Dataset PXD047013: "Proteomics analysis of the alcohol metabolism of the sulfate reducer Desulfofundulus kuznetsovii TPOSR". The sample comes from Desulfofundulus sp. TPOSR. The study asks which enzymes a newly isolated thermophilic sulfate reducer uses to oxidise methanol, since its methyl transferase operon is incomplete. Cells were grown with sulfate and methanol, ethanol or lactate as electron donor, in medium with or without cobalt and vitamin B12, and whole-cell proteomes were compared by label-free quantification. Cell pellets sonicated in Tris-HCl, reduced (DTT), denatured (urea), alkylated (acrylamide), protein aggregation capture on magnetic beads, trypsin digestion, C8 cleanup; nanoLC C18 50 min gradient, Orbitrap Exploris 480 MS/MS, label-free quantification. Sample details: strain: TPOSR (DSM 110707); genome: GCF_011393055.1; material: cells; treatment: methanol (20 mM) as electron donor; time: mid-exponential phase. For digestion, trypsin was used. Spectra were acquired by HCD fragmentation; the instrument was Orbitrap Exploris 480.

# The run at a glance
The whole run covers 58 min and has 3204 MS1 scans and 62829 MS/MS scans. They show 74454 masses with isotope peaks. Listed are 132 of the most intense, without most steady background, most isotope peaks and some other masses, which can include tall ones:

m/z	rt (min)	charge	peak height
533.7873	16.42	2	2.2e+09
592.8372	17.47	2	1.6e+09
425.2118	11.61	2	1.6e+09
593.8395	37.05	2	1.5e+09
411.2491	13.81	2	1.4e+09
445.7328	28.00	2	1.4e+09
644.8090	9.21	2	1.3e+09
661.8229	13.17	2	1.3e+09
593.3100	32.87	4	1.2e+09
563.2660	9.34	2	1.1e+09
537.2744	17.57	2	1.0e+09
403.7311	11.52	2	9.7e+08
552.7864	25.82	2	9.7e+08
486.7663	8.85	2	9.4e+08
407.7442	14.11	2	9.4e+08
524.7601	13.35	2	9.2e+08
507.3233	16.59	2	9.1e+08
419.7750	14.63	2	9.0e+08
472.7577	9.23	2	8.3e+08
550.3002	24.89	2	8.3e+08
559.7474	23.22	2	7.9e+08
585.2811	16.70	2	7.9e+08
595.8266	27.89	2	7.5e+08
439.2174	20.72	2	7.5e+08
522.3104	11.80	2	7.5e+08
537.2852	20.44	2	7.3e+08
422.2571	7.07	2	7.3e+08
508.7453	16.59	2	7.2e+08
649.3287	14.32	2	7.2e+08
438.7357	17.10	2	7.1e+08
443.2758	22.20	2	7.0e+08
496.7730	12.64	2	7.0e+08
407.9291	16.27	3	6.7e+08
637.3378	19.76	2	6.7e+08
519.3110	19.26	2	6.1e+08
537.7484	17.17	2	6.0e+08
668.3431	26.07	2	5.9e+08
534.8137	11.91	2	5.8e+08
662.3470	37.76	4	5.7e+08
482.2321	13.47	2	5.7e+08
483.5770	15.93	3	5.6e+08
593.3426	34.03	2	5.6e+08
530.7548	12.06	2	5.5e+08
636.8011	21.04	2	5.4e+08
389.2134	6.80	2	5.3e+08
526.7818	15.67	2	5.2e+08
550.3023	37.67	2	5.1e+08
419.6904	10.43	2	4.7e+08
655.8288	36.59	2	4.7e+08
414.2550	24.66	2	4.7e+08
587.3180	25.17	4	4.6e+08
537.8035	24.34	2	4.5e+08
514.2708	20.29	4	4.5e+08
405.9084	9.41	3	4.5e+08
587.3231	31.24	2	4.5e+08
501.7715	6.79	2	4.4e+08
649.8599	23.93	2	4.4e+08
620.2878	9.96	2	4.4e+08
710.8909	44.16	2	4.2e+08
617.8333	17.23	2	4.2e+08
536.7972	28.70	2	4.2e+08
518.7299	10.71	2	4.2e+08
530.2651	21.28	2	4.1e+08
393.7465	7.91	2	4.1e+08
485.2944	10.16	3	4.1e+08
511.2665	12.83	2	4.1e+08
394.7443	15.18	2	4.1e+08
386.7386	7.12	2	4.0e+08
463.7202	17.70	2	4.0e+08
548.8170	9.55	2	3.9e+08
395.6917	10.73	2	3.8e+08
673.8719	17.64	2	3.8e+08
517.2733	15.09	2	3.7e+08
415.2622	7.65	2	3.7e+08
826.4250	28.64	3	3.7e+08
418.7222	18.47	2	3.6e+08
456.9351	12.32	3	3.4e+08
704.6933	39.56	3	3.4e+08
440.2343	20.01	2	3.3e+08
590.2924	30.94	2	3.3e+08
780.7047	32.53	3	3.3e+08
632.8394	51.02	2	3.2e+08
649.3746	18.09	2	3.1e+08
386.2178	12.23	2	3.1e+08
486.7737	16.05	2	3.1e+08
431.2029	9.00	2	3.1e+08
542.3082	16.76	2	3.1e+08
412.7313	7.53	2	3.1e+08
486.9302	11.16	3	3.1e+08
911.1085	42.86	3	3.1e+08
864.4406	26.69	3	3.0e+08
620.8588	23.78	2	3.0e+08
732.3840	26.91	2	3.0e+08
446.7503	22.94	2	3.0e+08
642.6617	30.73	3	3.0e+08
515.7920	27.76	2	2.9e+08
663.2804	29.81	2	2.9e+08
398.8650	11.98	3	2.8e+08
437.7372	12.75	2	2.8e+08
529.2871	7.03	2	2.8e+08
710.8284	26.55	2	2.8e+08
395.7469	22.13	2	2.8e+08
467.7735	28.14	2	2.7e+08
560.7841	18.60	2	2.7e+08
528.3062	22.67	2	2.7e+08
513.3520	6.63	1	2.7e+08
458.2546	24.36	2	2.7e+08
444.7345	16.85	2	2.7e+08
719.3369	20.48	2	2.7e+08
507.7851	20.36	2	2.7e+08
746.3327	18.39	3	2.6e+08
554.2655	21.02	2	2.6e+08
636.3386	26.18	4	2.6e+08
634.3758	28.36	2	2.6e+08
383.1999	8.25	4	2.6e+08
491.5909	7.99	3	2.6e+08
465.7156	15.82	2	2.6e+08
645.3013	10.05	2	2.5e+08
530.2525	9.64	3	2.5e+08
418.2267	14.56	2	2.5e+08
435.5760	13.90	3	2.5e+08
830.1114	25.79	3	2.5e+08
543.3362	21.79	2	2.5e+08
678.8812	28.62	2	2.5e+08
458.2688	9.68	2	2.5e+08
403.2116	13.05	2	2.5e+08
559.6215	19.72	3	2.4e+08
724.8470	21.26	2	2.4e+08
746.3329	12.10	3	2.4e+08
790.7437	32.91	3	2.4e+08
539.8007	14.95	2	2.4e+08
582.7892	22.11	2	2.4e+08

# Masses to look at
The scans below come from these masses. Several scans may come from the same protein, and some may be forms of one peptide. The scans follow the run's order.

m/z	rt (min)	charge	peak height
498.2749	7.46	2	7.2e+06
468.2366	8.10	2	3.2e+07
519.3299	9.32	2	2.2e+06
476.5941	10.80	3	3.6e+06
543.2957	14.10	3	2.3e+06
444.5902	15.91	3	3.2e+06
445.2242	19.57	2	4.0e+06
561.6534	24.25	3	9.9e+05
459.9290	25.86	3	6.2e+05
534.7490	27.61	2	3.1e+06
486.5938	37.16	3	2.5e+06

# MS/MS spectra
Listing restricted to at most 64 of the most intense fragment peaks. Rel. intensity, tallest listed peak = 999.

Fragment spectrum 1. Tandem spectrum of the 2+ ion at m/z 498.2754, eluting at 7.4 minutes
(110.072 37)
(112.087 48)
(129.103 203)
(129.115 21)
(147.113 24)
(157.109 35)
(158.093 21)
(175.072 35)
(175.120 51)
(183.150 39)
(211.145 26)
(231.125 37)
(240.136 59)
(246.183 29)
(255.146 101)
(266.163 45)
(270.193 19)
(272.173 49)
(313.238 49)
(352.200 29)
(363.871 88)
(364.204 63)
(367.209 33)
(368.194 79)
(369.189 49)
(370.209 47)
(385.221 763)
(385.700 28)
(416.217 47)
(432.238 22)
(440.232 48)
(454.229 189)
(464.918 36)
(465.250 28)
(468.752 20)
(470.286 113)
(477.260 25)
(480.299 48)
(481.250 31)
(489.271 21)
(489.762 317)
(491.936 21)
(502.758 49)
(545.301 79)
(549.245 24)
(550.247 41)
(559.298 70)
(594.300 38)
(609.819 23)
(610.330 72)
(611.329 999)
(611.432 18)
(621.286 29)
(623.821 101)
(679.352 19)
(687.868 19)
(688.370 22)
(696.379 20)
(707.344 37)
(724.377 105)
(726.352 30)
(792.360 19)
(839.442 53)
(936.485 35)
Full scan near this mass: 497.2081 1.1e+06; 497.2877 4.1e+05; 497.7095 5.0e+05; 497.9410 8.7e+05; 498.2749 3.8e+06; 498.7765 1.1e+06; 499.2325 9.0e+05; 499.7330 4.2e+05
Likeliest peptide: RIDPQNPR
Chance of being right: 0.99
Ions assigned: 611.329 -> y5, 385.221 -> b3, 489.762 -> parent-17(2+), 454.229 -> int(IDPQ), 724.377 -> b6, 255.146 -> y2-17, 368.194 -> b3-17, 610.330 -> b5, 839.442 -> y7, 175.120 -> y1, 272.173 -> y2, 369.189 -> y3-17, 112.087 -> immonium R-17, 594.300 -> y5-17, 707.344 -> b6-17, 157.109 -> y1-18, 367.209 -> b3-18, 726.352 -> y6, 465.250 -> b4-17, 158.093 -> y1-17, 489.271 -> parent-18(2+), 129.115 -> a1, 696.379 -> a6, 270.193 -> b2

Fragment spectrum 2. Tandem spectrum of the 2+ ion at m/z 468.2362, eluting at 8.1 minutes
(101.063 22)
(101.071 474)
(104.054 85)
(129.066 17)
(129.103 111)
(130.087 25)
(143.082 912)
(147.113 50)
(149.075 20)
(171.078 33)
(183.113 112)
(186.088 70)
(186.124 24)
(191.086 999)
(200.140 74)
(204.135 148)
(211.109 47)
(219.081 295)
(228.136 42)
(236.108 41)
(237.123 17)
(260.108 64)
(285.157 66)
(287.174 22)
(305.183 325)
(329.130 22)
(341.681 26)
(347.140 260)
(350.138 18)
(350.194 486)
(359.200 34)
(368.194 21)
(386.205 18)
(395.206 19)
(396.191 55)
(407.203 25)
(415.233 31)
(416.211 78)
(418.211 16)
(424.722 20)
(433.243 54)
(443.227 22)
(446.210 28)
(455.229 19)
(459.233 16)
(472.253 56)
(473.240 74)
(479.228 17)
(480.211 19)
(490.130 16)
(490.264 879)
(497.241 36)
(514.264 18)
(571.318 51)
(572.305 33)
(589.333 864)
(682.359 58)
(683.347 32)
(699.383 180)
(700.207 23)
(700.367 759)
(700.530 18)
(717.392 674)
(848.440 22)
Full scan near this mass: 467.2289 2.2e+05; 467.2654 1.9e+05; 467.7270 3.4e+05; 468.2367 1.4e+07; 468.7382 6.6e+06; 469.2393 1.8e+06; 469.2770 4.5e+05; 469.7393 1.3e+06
Likeliest peptide: SMQVGQTGK
Chance of being right: 0.99
Ions assigned: 191.086 -> a2, 490.264 -> y5, 589.333 -> y6, 700.367 -> y7-17, 717.392 -> y7, 350.194 -> y7-18(2+), 101.071 -> immonium Q, 305.183 -> y3, 219.081 -> b2, 347.140 -> b3, 699.383 -> y7-18, 204.135 -> y2, 129.103 -> y1-18, 104.054 -> immonium M, 416.211 -> y4-17, 200.140 -> int(QV-28), 473.240 -> y5-17, 186.088 -> int(GQ), 285.157 -> int(QVG), 260.108 -> int(MQ), 472.253 -> y5-18, 433.243 -> y4, 571.318 -> y6-18, 147.113 -> y1, 228.136 -> int(QV), 359.200 -> y7(2+), 572.305 -> y6-17, 415.233 -> y4-18, 446.210 -> b4, 130.087 -> y1-17, 186.124 -> y2-18, 848.440 -> y8, 329.130 -> b3-18, 287.174 -> y3-18, 424.722 -> y8(2+), 386.205 -> int(VGQT), 237.123 -> y5-17(2+), 459.233 -> parent-18(2+), 418.211 -> a4

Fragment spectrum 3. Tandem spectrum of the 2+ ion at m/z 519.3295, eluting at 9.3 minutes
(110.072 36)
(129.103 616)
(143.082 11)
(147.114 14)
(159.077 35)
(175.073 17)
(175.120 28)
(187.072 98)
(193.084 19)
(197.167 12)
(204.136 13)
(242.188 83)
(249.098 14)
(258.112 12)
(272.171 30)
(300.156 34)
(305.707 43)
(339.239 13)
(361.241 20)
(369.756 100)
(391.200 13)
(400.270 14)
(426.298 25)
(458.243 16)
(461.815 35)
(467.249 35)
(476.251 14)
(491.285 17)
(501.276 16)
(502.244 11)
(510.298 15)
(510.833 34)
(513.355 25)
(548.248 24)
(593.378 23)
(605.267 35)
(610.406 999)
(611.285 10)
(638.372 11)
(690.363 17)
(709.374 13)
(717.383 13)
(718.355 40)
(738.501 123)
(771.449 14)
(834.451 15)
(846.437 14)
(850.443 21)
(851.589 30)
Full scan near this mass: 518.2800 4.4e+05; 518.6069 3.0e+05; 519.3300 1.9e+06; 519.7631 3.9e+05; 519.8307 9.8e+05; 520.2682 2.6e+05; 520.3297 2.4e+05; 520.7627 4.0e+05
Likeliest peptide: DALKPIKPR
Chance of being right: 0.99
Ions assigned: 610.406 -> y5, 738.501 -> y6, 369.756 -> y6(2+), 187.072 -> b2, 242.188 -> int(LK), 305.707 -> y5(2+), 461.815 -> y8(2+), 159.077 -> a2, 300.156 -> b3, 272.171 -> y2, 851.589 -> y7, 175.120 -> y1, 426.298 -> y7(2+), 513.355 -> y4, 593.378 -> y5-17, 361.241 -> y6-17(2+), 400.270 -> y3, 339.239 -> int(LKP)

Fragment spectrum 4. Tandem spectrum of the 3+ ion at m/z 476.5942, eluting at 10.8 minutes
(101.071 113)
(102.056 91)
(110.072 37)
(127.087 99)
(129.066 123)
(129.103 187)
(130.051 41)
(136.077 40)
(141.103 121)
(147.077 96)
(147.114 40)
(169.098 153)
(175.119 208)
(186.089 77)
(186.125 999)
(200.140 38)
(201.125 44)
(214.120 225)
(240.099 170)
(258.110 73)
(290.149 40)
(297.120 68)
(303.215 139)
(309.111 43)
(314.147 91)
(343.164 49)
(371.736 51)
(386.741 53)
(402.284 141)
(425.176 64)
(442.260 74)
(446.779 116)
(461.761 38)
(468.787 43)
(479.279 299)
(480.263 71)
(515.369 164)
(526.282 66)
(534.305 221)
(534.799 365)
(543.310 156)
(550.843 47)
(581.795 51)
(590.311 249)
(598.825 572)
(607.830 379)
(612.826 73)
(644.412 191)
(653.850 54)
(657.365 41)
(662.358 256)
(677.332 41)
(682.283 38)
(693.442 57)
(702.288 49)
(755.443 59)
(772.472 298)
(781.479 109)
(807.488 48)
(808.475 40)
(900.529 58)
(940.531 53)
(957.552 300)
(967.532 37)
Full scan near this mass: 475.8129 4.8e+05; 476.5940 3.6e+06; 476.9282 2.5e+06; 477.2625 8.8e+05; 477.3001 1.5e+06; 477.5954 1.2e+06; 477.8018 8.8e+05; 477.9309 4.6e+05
Likeliest peptide: NVEQGQQELVKR
Chance of being right: 0.99
Ions assigned: 186.125 -> a2, 598.825 -> y10-18(2+), 607.830 -> y10(2+), 534.799 -> y9-17(2+), 957.552 -> y8, 479.279 -> y8(2+), 772.472 -> y6, 214.120 -> b2, 534.305 -> y9-18(2+), 175.119 -> y1, 644.412 -> y5, 240.099 -> int(EQ-18), 515.369 -> y4, 543.310 -> y9(2+), 402.284 -> y3, 303.215 -> y2, 101.071 -> immonium Q, 102.056 -> immonium E, 314.147 -> int(QGQ), 186.089 -> int(QG), 442.260 -> y7-17(2+), 258.110 -> int(EQ), 755.443 -> y6-17, 900.529 -> y7, 386.741 -> y6(2+), 940.531 -> y8-17, 343.164 -> b3, 657.365 -> y11(2+)

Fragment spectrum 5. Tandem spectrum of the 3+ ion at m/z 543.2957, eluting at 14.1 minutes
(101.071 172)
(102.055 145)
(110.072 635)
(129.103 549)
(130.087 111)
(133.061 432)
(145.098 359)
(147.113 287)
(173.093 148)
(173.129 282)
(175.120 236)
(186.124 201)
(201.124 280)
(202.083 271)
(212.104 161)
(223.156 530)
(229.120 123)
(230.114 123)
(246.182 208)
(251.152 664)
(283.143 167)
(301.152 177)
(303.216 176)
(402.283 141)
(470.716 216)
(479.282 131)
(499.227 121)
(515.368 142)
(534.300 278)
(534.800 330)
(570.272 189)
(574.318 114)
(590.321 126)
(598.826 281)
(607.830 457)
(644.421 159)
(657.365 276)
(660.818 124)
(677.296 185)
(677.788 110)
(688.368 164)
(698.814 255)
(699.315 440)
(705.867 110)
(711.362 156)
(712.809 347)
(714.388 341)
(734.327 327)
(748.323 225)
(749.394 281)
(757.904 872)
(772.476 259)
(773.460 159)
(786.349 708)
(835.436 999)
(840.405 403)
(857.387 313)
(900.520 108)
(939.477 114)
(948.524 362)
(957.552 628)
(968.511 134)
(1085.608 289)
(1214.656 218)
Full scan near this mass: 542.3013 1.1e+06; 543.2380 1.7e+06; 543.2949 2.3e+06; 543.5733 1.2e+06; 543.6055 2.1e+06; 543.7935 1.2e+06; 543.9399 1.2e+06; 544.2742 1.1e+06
Relative to scan 4, the neutral mass is about 200.10 Da heavier. The peaks in common include that scan's y2, y3, y4, y6, y8, y8(2+), y10(2+) and y11(2+).
Likeliest peptide: ISNVEQGQQELVKR
Chance of being right: 0.90
Ions assigned: 757.904 -> y13(2+), 957.552 -> y8, 607.830 -> y10(2+), 714.388 -> y12(2+), 534.800 -> y9-17(2+), 1085.608 -> y9, 173.129 -> a2, 598.826 -> y10-18(2+), 749.394 -> y13-17(2+), 201.124 -> b2, 534.300 -> y9-18(2+), 657.365 -> y11(2+), 772.476 -> y6, 175.120 -> y1, 1214.656 -> y10, 301.152 -> int(SNV), 303.216 -> y2, 101.071 -> immonium Q, 283.143 -> int(SNV-18), 102.055 -> immonium E, 515.368 -> y4, 402.283 -> y3, 479.282 -> y8(2+), 705.867 -> y12-17(2+)

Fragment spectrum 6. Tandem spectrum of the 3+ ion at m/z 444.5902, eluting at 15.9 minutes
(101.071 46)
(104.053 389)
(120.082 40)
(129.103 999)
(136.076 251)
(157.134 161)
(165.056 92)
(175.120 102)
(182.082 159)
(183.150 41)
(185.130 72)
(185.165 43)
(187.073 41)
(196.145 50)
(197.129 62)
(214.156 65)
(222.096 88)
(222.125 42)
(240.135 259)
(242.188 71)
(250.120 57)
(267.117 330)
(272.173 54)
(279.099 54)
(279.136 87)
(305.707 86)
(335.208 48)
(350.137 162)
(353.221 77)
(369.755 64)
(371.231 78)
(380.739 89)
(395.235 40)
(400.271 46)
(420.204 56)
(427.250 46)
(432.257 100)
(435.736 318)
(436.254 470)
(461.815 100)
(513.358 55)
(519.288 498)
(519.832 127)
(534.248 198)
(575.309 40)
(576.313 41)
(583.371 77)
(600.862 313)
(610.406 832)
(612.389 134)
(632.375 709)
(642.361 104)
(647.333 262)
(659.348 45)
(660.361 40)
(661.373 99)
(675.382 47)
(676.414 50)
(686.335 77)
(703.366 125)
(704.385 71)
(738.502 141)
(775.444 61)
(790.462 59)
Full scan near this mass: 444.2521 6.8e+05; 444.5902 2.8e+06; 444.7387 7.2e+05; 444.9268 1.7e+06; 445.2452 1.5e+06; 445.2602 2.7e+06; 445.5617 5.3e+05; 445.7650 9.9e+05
Against scan 3, this peptide measures about 294.10 Da heavier. Recurring here: that scan's y2, y3, y4, y5, y5(2+), y6, y6(2+) and y8(2+).
Likeliest peptide: MYDALKPIKPR
Chance of being right: 0.99
Ions assigned: 610.406 -> y5, 104.053 -> immonium M, 267.117 -> a2, 600.862 -> y10(2+), 136.076 -> immonium Y, 350.137 -> int(YDA), 738.502 -> y6, 175.120 -> y1, 461.815 -> y8(2+), 305.707 -> y5(2+), 369.755 -> y6(2+), 513.358 -> y4, 272.173 -> y2, 400.271 -> y3

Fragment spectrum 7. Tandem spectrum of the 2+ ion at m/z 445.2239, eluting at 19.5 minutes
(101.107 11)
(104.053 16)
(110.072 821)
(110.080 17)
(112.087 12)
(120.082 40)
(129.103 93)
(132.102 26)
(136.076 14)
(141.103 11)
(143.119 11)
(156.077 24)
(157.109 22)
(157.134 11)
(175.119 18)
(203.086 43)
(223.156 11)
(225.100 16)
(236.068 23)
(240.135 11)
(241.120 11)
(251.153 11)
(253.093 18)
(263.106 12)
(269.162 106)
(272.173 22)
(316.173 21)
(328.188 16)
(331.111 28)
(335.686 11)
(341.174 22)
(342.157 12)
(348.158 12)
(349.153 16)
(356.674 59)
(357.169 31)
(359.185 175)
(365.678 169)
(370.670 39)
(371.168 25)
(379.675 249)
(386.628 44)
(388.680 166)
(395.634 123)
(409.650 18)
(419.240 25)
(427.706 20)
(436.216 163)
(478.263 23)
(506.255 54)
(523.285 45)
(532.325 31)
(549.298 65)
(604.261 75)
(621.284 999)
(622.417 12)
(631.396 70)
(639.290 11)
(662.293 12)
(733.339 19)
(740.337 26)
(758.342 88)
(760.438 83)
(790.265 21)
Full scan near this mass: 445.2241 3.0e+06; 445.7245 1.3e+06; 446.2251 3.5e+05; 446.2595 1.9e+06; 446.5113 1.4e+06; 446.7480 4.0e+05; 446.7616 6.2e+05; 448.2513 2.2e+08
Likeliest peptide: RAMFDHL
Chance of being right: 0.98
Ions assigned: 621.284 -> b5, 110.072 -> immonium H, 379.675 -> b6(2+), 359.185 -> b3, 436.216 -> parent-18(2+), 269.162 -> y2, 758.342 -> b6, 604.261 -> b5-17, 506.255 -> b4, 203.086 -> int(AM), 120.082 -> immonium F, 370.670 -> b6-18(2+), 132.102 -> y1, 740.337 -> b6-18, 478.263 -> a4, 341.174 -> b3-18, 733.339 -> y6, 253.093 -> int(DH), 104.053 -> immonium M, 225.100 -> int(DH-28), 112.087 -> immonium R-17, 263.106 -> int(FD), 662.293 -> y5, 342.157 -> b3-17, 251.153 -> y2-18

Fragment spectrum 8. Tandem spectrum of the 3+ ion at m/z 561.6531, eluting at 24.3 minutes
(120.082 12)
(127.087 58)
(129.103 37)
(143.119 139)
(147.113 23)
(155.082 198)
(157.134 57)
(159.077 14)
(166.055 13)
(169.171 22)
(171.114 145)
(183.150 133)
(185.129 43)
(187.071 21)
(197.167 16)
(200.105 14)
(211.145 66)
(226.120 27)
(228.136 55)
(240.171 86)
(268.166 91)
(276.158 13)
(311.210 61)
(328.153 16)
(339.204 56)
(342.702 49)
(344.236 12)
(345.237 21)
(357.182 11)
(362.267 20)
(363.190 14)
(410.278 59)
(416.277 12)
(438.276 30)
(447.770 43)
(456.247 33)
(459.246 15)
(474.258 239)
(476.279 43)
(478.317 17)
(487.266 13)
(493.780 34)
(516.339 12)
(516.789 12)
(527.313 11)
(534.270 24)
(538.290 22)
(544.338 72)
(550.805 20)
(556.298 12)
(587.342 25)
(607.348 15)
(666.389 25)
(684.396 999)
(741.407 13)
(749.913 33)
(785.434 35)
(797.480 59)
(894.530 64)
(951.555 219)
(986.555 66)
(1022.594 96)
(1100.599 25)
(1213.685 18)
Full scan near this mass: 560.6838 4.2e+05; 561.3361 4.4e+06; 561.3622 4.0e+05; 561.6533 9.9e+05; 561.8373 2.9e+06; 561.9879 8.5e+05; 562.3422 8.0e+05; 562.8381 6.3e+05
Likeliest peptide: IAEGVLNPGDKLISEK
Chance of being right: 0.90
Ions assigned: 986.555 -> y9, 157.134 -> a2, 476.279 -> y4, 185.129 -> b2, 129.103 -> y1-18, 785.434 -> y15(2+), 493.780 -> y9(2+), 749.913 -> y14(2+), 1100.599 -> y10, 147.113 -> y1, 550.805 -> y10(2+), 1213.685 -> y11, 459.246 -> y4-17, 607.348 -> y11(2+), 363.190 -> y3, 741.407 -> y14-17(2+), 276.158 -> y2

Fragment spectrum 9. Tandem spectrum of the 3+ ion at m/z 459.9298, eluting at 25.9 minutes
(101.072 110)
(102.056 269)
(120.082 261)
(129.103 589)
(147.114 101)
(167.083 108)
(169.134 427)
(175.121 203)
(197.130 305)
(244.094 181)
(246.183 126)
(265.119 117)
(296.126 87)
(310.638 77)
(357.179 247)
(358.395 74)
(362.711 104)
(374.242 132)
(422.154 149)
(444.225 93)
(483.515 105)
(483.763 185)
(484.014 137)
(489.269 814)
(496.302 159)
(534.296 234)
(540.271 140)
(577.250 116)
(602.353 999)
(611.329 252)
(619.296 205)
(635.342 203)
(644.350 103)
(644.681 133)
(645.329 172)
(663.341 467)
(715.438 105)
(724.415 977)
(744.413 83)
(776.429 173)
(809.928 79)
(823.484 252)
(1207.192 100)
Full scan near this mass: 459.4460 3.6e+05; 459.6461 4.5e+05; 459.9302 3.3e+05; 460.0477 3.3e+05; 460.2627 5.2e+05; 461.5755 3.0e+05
Likeliest peptide: KIYEEIIDQVK
Chance of being right: 0.99
Ions assigned: 602.353 -> y5, 489.269 -> y4, 129.103 -> y1-18, 663.341 -> b5, 102.056 -> immonium E, 357.179 -> int(IDQ), 534.296 -> b4, 635.342 -> a5, 776.429 -> b6, 645.329 -> b5-18, 374.242 -> y3, 246.183 -> y2, 101.072 -> immonium Q, 715.438 -> y6, 147.114 -> y1

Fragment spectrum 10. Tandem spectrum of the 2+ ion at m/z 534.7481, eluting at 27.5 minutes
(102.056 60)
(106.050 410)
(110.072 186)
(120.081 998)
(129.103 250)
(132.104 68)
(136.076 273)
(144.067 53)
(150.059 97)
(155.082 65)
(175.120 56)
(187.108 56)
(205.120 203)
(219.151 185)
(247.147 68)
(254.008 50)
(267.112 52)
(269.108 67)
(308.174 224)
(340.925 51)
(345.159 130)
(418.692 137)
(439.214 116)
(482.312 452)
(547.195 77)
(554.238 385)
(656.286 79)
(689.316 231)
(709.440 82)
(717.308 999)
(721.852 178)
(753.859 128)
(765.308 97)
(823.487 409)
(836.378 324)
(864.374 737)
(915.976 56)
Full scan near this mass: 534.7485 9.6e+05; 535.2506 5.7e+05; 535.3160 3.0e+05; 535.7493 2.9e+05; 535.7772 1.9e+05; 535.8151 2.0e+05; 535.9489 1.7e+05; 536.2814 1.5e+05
Likeliest peptide: AVHMDYFVS
Chance of being right: 0.99
Ions assigned: 717.308 -> b6, 120.081 -> immonium F, 864.374 -> b7, 106.050 -> y1, 554.238 -> b5, 836.378 -> a7, 136.076 -> immonium Y, 689.316 -> a6, 308.174 -> b3, 205.120 -> y2, 110.072 -> immonium H, 219.151 -> int(FV-28), 439.214 -> b4, 247.147 -> int(FV), 269.108 -> int(HM), 187.108 -> y2-18

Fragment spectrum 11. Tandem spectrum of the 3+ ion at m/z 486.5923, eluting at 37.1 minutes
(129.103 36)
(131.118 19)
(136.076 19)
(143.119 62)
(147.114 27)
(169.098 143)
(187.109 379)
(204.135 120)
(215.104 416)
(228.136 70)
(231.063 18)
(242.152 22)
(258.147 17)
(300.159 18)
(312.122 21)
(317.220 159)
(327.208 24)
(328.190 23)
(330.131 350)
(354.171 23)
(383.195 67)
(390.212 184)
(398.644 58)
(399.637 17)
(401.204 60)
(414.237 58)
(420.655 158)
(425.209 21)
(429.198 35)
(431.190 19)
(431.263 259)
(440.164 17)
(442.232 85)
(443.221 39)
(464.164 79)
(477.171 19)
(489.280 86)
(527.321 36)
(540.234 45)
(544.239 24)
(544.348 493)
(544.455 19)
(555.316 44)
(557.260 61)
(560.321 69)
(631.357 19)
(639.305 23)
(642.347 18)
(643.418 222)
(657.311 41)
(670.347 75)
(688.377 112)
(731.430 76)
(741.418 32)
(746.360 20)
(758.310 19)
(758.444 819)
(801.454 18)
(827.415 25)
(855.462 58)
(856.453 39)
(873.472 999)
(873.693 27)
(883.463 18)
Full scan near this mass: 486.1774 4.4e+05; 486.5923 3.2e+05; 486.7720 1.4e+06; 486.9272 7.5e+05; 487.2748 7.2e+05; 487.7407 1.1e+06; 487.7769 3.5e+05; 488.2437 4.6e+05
Likeliest peptide: EELADVLGAAVGASR
Chance of being right: 0.90
Ions assigned: 390.212 -> y4, 688.377 -> y8, 489.280 -> y5, 560.321 -> y6, 540.234 -> b5-18, 657.311 -> b6, 443.221 -> b4, 827.415 -> b8, 639.305 -> b6-18, 354.171 -> b3-18, 425.209 -> b4-18, 631.357 -> y7, 801.454 -> y9

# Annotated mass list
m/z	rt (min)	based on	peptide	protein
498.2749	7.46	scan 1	RIDPQNPR	Transketolase (A0A1M6C1U9)
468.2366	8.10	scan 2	SMQVGQTGK	Electron transfer flavoprotein subunit alpha/FixB family protein (A0A6N7IWP0)
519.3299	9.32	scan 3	DALKPIKPR	Transcriptional regulator, GntR family (A0A1M6E072)
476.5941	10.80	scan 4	NVEQGQQELVKR	Chromosome partition protein Smc (A0A1M6IZG0)
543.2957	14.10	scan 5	ISNVEQGQQELVKR	Chromosome partition protein Smc (A0A1M6IZG0)
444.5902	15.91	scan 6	MYDALKPIKPR	Transcriptional regulator, GntR family (A0A1M6E072)
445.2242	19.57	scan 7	RAMFDHL	Transcriptional regulator, GntR family (A0A1M6E072)
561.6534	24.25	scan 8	IAEGVLNPGDKLISEK	Transcriptional regulator, GntR family (A0A1M6E072)
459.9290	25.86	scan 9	KIYEEIIDQVK	Transcriptional regulator, GntR family (A0A1M6E072)
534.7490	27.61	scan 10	AVHMDYFVS	Chromosome partition protein Smc (A0A1M6IZG0)
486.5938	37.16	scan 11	EELADVLGAAVGASR	Electron transfer flavoprotein subunit alpha/FixB family protein (A0A6N7IWP0)

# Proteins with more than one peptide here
- Scans 2 and 11: 2 peptides of Electron transfer flavoprotein subunit alpha/FixB family protein (GFC01_15165, A0A6N7IWP0, Desulfofundulus thermobenzoicus). These scans cover residues 226-240 and 251-259 of its 331 residues.
- Scans 3, 6, 7, 8 and 9: 5 peptides of Transcriptional regulator, GntR family (SAMN02745219_01077, A0A1M6E072, Desulfofundulus thermosubterraneus). These scans cover residues 1-22, 25-40 and 219-225 of its 234 residues.
- Scans 4, 5 and 10: 3 peptides of Chromosome partition protein Smc (SAMN02745219_02459, A0A1M6IZG0, Desulfofundulus thermosubterraneus). These scans cover residues 57-68, 104-117 and 204-212 of its 255 residues.